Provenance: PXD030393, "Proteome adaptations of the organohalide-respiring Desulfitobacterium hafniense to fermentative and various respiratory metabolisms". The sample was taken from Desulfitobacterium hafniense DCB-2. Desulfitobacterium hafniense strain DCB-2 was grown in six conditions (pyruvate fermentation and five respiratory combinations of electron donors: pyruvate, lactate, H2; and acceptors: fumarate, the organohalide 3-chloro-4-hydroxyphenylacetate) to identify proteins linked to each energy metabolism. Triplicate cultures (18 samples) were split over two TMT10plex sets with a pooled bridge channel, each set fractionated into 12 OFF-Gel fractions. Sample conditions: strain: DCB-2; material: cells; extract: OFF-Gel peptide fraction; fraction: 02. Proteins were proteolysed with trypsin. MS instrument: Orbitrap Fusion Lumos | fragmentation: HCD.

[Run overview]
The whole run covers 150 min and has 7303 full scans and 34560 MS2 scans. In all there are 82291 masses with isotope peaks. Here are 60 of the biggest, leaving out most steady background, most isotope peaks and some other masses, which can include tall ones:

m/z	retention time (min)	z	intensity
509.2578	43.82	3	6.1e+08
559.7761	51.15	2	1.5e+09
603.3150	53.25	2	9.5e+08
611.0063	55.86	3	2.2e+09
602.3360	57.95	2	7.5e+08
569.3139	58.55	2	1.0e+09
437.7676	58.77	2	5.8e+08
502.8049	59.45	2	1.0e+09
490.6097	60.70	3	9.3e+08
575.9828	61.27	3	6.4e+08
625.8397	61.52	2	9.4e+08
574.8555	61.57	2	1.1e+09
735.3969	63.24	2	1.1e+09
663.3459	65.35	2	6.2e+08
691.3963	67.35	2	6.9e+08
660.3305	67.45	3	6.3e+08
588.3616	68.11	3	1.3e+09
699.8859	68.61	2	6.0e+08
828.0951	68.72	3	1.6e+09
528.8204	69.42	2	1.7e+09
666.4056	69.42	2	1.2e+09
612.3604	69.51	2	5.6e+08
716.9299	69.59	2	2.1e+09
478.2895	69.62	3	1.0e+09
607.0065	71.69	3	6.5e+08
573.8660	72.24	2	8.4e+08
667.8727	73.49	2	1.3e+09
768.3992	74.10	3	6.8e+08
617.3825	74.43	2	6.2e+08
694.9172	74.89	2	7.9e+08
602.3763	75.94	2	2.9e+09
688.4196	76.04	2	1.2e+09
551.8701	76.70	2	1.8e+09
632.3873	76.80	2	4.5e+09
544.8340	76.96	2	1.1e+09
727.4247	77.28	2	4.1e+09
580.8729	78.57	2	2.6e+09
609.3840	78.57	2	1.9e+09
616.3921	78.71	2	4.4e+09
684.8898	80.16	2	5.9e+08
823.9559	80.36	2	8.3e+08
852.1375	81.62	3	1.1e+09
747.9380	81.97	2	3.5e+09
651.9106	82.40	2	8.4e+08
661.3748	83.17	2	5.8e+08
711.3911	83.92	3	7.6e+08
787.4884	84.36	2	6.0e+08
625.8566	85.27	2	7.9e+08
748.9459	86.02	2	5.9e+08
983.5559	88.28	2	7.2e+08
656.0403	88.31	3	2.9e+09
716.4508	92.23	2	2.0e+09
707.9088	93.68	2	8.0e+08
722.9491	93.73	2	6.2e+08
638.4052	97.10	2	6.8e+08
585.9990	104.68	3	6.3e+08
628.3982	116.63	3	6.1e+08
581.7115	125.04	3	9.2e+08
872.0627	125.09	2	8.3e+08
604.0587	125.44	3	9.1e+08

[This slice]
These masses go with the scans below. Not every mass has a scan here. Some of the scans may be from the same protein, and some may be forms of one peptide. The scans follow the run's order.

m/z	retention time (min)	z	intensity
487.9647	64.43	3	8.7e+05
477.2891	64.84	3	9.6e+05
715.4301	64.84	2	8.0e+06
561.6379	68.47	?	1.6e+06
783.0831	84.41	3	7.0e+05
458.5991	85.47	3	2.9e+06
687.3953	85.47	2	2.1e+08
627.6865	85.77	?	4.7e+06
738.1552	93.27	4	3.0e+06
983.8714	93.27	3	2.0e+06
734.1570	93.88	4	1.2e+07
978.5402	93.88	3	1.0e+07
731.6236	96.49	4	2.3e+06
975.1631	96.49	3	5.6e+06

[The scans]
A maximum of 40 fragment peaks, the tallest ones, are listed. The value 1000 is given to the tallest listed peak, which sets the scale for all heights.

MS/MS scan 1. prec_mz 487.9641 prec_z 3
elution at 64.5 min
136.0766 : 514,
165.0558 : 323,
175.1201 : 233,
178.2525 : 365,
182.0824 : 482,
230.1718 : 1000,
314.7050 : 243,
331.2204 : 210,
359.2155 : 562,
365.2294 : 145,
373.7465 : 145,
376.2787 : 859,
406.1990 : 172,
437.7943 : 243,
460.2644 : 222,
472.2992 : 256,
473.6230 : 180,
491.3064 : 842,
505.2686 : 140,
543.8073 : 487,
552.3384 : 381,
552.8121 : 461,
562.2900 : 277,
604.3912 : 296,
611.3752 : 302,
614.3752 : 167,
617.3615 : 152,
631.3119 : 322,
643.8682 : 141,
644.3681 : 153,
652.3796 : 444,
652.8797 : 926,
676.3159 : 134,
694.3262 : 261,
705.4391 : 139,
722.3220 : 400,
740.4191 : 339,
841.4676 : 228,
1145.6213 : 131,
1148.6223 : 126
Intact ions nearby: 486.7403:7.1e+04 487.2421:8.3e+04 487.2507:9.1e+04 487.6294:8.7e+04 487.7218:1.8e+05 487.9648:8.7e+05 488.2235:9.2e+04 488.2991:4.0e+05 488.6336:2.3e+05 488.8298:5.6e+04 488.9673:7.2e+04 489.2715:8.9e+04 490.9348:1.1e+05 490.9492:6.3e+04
Peptide call: (+229.16)-EIRETIDK(+229.16)
Reliability: very high
Source protein: 2-hydroxyglutaryl-CoA dehydratase D-component (Dhaf_3912, B8FSD9)
Peak annotations: 230.1718 is cleaved tag, 314.7050 is b3++, 331.2204 is a1, 359.2155 is b1, 376.2787 is y1, 472.2992 is b2, 491.3064 is y2, 543.8073 is b7++, 552.3384 is y7++, 604.3912 is y3, 611.3752 is b3-NH3, 705.4391 is y4, 740.4191 is b4-NH3, 841.4676 is b5-NH3

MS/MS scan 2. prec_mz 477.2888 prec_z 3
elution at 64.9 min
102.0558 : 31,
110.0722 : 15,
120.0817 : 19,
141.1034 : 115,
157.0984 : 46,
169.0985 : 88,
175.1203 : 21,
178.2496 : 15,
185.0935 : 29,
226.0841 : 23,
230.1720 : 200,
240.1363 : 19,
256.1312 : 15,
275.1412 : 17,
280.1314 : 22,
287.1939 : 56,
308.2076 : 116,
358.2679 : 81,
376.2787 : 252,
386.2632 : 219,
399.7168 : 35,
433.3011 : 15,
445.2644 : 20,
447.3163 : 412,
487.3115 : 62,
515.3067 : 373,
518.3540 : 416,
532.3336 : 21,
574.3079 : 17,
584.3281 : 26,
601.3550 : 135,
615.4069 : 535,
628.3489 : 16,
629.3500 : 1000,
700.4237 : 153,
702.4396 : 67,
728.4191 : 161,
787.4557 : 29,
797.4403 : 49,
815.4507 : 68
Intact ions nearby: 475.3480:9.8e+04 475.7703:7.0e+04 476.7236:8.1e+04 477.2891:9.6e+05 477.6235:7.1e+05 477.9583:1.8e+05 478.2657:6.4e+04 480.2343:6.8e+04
Peptide call: (+229.16)-GVENVSPAAK(+229.16)
Reliability: very high
Source protein: 2-hydroxyglutaryl-CoA dehydratase D-component (Dhaf_3912, B8FSD9)
Peak annotations: 102.0558 is immonium E, 141.1034 is PA-CO internal, 157.0984 is SP-CO internal, 169.0985 is PA internal, 185.0935 is SP internal, 230.1720 is cleaved tag, 240.1363 is PAA internal, 256.1312 is SPA internal, 287.1939 is b1, 308.2076 is y4++, 358.2679 is a2, 376.2787 is y1, 386.2632 is b2, 447.3163 is y2, 487.3115 is a3, 515.3067 is b3, 518.3540 is y3, 601.3550 is a4, 615.4069 is y4, 629.3500 is b4, 700.4237 is a5, 702.4396 is y5, 728.4191 is b5, 787.4557 is a6, 797.4403 is b6-H2O, 815.4507 is b6

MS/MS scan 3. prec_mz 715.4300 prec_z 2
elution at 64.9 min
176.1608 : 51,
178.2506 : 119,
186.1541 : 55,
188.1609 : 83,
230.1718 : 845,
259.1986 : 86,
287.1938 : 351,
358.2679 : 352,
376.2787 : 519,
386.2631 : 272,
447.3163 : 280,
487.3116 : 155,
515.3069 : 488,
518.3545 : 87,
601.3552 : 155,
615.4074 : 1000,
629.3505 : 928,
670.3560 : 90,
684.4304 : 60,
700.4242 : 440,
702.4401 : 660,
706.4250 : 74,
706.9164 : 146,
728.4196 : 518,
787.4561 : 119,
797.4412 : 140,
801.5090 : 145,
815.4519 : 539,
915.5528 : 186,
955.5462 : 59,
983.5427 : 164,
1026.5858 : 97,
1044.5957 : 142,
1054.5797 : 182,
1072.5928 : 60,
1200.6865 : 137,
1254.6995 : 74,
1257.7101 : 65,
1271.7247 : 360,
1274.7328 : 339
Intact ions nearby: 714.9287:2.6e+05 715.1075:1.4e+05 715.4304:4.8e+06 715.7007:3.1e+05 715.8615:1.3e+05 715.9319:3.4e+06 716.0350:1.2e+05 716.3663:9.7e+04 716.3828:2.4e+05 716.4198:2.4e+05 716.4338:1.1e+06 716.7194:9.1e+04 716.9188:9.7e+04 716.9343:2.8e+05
Same neutral mass as scan 2, at another charge and at about the same time. Shared peaks include scan 2's b4, b5, b6, y1, y2, y3, y4 and y5.
Peptide call: (+229.16)-GVENVSPAAK(+229.16)
Reliability: very high
Source protein: 2-hydroxyglutaryl-CoA dehydratase D-component (Dhaf_3912, B8FSD9)
Peak annotations: 230.1718 is cleaved tag, 259.1986 is a1, 287.1938 is b1, 358.2679 is a2, 376.2787 is y1, 386.2631 is b2, 447.3163 is y2, 487.3116 is a3, 515.3069 is b3, 518.3545 is y3, 601.3552 is a4, 615.4074 is y4, 629.3505 is b4, 684.4304 is y5-H2O, 700.4242 is a5, 702.4401 is y5, 706.4250 is p-H2O++, 706.9164 is p-NH3++, 728.4196 is b5, 787.4561 is a6, 797.4412 is b6-H2O, 801.5090 is y6, 815.4519 is b6, 915.5528 is y7, 955.5462 is a8, 983.5427 is b8, 1026.5858 is y8-H2O, 1044.5957 is y8, 1054.5797 is b9

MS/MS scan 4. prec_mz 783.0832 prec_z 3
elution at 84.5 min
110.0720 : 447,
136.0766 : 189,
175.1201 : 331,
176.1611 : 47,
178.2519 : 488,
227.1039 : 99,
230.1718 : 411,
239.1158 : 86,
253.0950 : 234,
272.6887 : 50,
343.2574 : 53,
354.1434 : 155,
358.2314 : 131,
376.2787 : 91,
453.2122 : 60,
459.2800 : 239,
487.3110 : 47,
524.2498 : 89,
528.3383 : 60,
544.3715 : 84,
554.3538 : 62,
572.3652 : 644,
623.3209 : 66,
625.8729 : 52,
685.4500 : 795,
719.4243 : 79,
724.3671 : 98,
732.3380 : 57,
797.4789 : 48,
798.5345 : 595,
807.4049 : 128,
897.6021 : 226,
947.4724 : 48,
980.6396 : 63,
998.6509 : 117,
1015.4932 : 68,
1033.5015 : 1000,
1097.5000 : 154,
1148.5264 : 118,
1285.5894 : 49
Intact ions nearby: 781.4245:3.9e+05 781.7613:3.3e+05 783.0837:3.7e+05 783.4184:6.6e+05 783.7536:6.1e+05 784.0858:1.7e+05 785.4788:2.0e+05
Peptide call: (+229.16)-QTIILVTHDPEM(+15.99)TVYADR
Reliability: very high
Source protein: ABC transporter related (Dhaf_0492, B8FU10)
Peak annotations: 110.0720 is immonium H, 136.0766 is immonium Y, 175.1201 is y1, 227.1039 is PE internal, 230.1718 is cleaved tag, 239.1158 is TH internal, 253.0950 is HD internal, 354.1434 is THD internal, 358.2314 is b1, 453.2122 is VTHD internal, 459.2800 is b2, 524.2498 is y4, 544.3715 is a3, 554.3538 is b3-H2O, 572.3652 is b3, 623.3209 is y5, 625.8729 is b9++, 685.4500 is b4, 724.3671 is y6, 798.5345 is b5, 807.4049 is y7-CH4SO, 897.6021 is b6, 980.6396 is b7-H2O, 998.6509 is b7, 1033.5015 is y9-CH4SO, 1097.5000 is y9, 1148.5264 is y10-CH4SO, 1285.5894 is y11-CH4SO

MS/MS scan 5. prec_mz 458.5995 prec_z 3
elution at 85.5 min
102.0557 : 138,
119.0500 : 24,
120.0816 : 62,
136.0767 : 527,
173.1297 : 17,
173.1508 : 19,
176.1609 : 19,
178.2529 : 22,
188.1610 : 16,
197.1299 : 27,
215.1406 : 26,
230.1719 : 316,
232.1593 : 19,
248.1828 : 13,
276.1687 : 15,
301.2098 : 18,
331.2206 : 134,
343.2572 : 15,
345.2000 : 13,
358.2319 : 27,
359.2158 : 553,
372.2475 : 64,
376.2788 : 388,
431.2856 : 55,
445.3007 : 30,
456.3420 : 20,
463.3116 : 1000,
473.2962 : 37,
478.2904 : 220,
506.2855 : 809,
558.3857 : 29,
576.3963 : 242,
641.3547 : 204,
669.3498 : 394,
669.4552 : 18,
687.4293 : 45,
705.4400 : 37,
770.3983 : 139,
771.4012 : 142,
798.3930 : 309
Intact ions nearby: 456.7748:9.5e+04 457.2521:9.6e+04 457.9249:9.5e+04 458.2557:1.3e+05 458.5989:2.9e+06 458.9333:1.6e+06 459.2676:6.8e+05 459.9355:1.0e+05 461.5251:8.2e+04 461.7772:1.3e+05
Peptide call: (+229.16)-EFYELSK(+229.16)
Reliability: very high
Source protein: 2-hydroxyglutaryl-CoA dehydratase D-component (Dhaf_3912, B8FSD9)
Peak annotations: 102.0557 is immonium E, 120.0816 is immonium F, 136.0767 is immonium Y, 230.1719 is cleaved tag, 232.1593 is y2++, 331.2206 is a1, 359.2158 is b1, 376.2788 is y1, 445.3007 is y2-H2O, 463.3116 is y2, 478.2904 is a2, 506.2855 is b2, 558.3857 is y3-H2O, 576.3963 is y3, 641.3547 is a3, 669.3498 is b3, 687.4293 is y4-H2O, 705.4400 is y4, 770.3983 is a4, 798.3930 is b4

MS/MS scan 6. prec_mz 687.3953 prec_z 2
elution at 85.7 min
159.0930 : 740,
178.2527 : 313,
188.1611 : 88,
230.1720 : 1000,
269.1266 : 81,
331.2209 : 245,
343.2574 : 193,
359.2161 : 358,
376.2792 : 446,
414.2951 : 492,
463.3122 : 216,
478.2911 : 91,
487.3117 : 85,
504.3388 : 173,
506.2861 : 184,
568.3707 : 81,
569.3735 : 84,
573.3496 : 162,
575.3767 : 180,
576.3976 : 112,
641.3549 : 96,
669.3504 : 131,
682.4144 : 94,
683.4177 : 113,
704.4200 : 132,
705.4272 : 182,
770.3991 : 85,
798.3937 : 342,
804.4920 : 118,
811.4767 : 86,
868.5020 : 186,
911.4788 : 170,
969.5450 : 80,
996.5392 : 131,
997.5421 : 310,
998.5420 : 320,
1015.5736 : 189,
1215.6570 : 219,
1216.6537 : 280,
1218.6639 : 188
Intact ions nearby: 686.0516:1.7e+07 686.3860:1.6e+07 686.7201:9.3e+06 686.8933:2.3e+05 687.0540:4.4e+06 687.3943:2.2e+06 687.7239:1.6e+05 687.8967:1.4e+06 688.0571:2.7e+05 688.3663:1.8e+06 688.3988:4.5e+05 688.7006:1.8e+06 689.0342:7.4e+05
Same neutral mass as scan 5, at another charge and at about the same time. Shared peaks include scan 5's b1, b2, b3, b4, y1, y2 and y3.
Peptide call: (+229.16)-EFYELSK(+229.16)
Reliability: very high
Source protein: 2-hydroxyglutaryl-CoA dehydratase D-component (Dhaf_3912, B8FSD9)
Peak annotations: 230.1720 is cleaved tag, 331.2209 is a1, 359.2161 is b1, 376.2792 is y1, 463.3122 is y2, 478.2911 is a2, 506.2861 is b2, 576.3976 is y3, 641.3549 is a3, 669.3504 is b3, 770.3991 is a4, 798.3937 is b4, 868.5020 is y5, 911.4788 is b5, 998.5420 is y6-NH3, 1015.5736 is y6

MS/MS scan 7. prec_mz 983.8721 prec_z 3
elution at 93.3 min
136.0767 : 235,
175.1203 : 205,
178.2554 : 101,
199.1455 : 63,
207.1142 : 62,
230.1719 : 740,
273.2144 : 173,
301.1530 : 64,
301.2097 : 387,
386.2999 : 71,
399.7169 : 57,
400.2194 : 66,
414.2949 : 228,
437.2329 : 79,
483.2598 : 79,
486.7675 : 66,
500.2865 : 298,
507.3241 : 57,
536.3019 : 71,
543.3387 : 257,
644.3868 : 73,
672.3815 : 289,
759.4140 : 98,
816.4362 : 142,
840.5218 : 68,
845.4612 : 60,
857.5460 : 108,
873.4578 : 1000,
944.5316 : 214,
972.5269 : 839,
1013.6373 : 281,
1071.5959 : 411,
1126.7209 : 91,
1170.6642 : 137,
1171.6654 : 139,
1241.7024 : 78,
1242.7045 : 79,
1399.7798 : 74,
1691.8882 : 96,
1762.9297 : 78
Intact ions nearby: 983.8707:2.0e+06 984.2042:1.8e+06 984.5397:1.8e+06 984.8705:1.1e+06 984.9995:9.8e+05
Peptide call: none found

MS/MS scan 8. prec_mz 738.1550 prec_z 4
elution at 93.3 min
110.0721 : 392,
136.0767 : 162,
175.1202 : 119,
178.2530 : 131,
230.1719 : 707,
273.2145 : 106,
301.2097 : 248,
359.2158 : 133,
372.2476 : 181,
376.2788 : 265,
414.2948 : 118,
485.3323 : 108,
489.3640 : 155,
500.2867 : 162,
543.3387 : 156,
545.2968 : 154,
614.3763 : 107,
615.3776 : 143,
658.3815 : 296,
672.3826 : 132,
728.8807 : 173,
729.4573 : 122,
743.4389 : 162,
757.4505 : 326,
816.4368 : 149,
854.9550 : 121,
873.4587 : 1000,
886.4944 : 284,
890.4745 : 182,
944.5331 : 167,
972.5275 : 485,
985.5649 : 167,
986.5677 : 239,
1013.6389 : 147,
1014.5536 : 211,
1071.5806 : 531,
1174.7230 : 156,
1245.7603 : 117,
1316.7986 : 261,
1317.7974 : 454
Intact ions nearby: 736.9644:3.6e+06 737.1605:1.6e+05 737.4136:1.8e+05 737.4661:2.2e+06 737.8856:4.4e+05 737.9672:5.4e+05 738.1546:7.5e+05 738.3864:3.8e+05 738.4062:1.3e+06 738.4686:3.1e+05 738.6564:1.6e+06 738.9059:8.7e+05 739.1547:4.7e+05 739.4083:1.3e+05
Peptide call: no reliable match

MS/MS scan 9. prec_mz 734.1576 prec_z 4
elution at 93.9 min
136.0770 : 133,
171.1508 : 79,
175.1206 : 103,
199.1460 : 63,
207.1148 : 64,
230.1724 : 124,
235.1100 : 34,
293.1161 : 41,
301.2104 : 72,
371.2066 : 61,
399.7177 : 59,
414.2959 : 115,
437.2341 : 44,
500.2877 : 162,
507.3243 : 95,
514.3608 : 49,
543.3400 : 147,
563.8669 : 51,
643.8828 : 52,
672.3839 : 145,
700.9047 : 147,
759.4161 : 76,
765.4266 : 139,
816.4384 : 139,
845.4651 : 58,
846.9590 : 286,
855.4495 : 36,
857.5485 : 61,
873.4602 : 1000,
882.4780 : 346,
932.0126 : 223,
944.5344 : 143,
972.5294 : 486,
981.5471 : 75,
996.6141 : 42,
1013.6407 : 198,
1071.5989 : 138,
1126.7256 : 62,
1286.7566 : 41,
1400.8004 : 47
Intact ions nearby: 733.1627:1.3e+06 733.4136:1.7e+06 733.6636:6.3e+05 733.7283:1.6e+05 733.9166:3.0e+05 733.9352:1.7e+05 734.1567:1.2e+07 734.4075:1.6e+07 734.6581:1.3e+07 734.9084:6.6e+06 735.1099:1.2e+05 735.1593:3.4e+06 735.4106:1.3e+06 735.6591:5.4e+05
Peptide call: (+229.16)-AIEESGGVVVAYENC(+57.02)IGVK(+229.16)PVER
Reliability: very high
Source protein: 2-hydroxyglutaryl-CoA dehydratase D-component (Dhaf_3912, B8FSD9)
Peak annotations: 136.0770 is immonium Y, 171.1508 is VV-CO internal, 175.1206 is y1, 199.1460 is VV internal, 207.1148 is AY-CO internal, 230.1724 is cleaved tag, 235.1100 is AY internal, 293.1161 is YE internal, 301.2104 is b1, 414.2959 is b2, 500.2877 is y4, 507.3243 is y7++, 514.3608 is GVK(+229.16) internal, 543.3400 is b3, 563.8669 is y8++, 643.8828 is y9++, 672.3839 is b4, 700.9047 is y10++, 759.4161 is b5, 765.4266 is y11++, 816.4384 is b6, 845.4651 is a7, 846.9590 is y12++, 855.4495 is b7-H2O, 857.5485 is y5, 873.4602 is b7, 882.4780 is y13++, 932.0126 is y14++, 944.5344 is a8, 972.5294 is b8, 981.5471 is y15++, 996.6141 is y7-NH3, 1013.6407 is y7, 1071.5989 is b9, 1126.7256 is y8, 1286.7566 is y9, 1400.8004 is y10

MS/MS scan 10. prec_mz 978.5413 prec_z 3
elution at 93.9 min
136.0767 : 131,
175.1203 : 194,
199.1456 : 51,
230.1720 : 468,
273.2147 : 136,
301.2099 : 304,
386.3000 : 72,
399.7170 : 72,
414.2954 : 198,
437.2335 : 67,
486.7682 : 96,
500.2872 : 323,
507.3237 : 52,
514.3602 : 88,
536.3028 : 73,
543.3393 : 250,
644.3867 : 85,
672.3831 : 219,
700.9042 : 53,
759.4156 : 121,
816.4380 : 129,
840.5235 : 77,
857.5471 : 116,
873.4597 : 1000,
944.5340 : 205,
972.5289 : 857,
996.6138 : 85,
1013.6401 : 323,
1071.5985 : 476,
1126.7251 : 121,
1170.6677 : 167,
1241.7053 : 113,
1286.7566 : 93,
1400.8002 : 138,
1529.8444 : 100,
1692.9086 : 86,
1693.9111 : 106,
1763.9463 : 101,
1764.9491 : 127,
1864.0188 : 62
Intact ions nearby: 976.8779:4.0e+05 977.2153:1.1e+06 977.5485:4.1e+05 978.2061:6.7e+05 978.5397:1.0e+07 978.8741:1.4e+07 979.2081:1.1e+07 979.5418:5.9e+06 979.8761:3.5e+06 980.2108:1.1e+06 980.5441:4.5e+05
The same neutral mass as scan 9, in a different charge state and at about the same time. Shared peaks include that scan's y4, y5, y7, y7++, y8, y9, y10 and y10++.
Peptide call: (+229.16)-AIEESGGVVVAYENC(+57.02)IGVK(+229.16)PVER
Reliability: very high
Source protein: 2-hydroxyglutaryl-CoA dehydratase D-component (Dhaf_3912, B8FSD9)
Peak annotations: 136.0767 is immonium Y, 175.1203 is y1, 199.1456 is VV internal, 230.1720 is cleaved tag, 273.2147 is a1, 301.2099 is b1, 386.3000 is a2, 414.2954 is b2, 500.2872 is y4, 507.3237 is y7++, 514.3602 is GVK(+229.16) internal, 543.3393 is b3, 644.3867 is a4, 672.3831 is b4, 700.9042 is y10++, 759.4156 is b5, 816.4380 is b6, 840.5235 is y5-NH3, 857.5471 is y5, 873.4597 is b7, 944.5340 is a8, 972.5289 is b8, 996.6138 is y7-NH3, 1013.6401 is y7, 1071.5985 is b9, 1126.7251 is y8, 1170.6677 is b10, 1241.7053 is b11, 1286.7566 is y9, 1400.8002 is y10, 1529.8444 is y11, 1692.9086 is y12, 1693.9111 is y12 isotope, 1763.9463 is y13, 1764.9491 is y13 isotope

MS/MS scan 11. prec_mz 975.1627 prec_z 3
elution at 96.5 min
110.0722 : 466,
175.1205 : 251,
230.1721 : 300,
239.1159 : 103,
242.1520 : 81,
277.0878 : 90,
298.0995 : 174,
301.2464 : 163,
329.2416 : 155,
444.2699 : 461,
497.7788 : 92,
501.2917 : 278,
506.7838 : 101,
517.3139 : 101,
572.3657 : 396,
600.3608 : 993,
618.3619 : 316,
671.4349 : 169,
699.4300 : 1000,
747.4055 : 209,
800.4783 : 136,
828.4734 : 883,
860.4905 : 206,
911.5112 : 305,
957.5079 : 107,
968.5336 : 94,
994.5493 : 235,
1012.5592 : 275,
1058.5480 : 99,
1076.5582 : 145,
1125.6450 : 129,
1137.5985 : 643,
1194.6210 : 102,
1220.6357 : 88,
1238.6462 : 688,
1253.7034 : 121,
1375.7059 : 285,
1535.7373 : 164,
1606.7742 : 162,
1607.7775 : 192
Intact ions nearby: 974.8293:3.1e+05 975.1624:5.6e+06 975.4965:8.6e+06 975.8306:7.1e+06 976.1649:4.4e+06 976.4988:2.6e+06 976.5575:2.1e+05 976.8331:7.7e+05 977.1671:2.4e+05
Peptide call: (+229.16)-VDGVVEM(+15.99)TLQAC(+57.02)HTYNLETTQIR
Reliability: high
Source protein: 2-hydroxyglutaryl-CoA dehydratase D-component (Dhaf_3912, B8FSD9)
Peak annotations: 110.0722 is immonium H, 175.1205 is y1, 230.1721 is cleaved tag, 239.1159 is HT internal, 242.1520 is LQ internal, 277.0878 is EM(+15.99) internal, 298.0995 is C(+57.02)H internal, 301.2464 is a1, 329.2416 is b1, 444.2699 is b2, 501.2917 is b3, 517.3139 is y4, 572.3657 is a4, 600.3608 is b4, 618.3619 is y5, 671.4349 is a5, 699.4300 is b5, 747.4055 is y6, 800.4783 is a6, 828.4734 is b6, 860.4905 is y7, 911.5112 is b7-CH4SO, 957.5079 is b7-H2O, 1012.5592 is b8-CH4SO, 1058.5480 is b8-H2O, 1076.5582 is b8, 1125.6450 is b9-CH4SO, 1137.5985 is y9, 1220.6357 is y10-H2O, 1238.6462 is y10, 1253.7034 is b10-CH4SO, 1375.7059 is y11, 1535.7373 is y12, 1606.7742 is y13, 1607.7775 is y13 isotope

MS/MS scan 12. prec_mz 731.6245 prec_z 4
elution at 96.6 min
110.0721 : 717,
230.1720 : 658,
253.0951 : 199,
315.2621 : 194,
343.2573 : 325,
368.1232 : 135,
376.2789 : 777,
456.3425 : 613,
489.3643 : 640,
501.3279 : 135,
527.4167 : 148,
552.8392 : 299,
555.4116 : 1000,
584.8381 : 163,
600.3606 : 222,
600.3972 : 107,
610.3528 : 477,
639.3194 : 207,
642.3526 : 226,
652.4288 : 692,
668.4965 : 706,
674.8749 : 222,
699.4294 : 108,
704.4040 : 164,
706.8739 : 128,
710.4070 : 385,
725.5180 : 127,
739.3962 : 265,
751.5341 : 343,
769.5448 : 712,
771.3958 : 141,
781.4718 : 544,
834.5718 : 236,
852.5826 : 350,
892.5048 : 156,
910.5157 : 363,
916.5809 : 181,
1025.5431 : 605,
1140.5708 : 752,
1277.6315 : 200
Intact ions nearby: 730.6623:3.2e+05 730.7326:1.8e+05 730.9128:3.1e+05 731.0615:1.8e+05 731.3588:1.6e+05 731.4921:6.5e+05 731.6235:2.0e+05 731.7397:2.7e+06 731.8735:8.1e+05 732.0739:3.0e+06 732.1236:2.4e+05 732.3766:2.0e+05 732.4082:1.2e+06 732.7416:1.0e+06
Peptide call: (+229.16)-VDGVVEM(+15.99)TLQAC(+57.02)HTYNLETTQIR
Reliability: low
Source protein: 2-hydroxyglutaryl-CoA dehydratase D-component (Dhaf_3912, B8FSD9), if the peptide is right
Peak annotations: 110.0721 is immonium H, 230.1720 is cleaved tag, 600.3606 is b4, 699.4294 is b5

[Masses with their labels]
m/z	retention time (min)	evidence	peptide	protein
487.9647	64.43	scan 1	(+229.16)-EIRETIDK(+229.16)	2-hydroxyglutaryl-CoA dehydratase D-component (B8FSD9)
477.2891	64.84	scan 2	(+229.16)-GVENVSPAAK(+229.16)	2-hydroxyglutaryl-CoA dehydratase D-component (B8FSD9)
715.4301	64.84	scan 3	(+229.16)-GVENVSPAAK(+229.16)	2-hydroxyglutaryl-CoA dehydratase D-component (B8FSD9)
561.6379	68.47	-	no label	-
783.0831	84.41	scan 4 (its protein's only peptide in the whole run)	(+229.16)-QTIILVTHDPEM(+15.99)TVYADR	ABC transporter related (B8FU10) (rests on one peptide)
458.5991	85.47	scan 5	(+229.16)-EFYELSK(+229.16)	2-hydroxyglutaryl-CoA dehydratase D-component (B8FSD9)
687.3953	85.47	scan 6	(+229.16)-EFYELSK(+229.16)	2-hydroxyglutaryl-CoA dehydratase D-component (B8FSD9)
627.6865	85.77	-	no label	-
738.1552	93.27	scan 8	no label	-
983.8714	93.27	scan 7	no label	-
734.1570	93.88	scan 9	(+229.16)-AIEESGGVVVAYENC(+57.02)IGVK(+229.16)PVER	2-hydroxyglutaryl-CoA dehydratase D-component (B8FSD9)
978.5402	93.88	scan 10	(+229.16)-AIEESGGVVVAYENC(+57.02)IGVK(+229.16)PVER	2-hydroxyglutaryl-CoA dehydratase D-component (B8FSD9)
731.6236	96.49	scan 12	(+229.16)-VDGVVEM(+15.99)TLQAC(+57.02)HTYNLETTQIR (uncertain)	2-hydroxyglutaryl-CoA dehydratase D-component (B8FSD9), if the peptide is right
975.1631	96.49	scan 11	(+229.16)-VDGVVEM(+15.99)TLQAC(+57.02)HTYNLETTQIR	2-hydroxyglutaryl-CoA dehydratase D-component (B8FSD9)

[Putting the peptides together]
- Scans 1, 2, 3, 5, 6, 9, 10 and 11: 5 peptides of 2-hydroxyglutaryl-CoA dehydratase D-component (Dhaf_3912, B8FSD9). These scans cover residues 181-187, 217-224, 232-241, 260-282 and 325-347 of its 384 residues. Scan 12 may belong here too.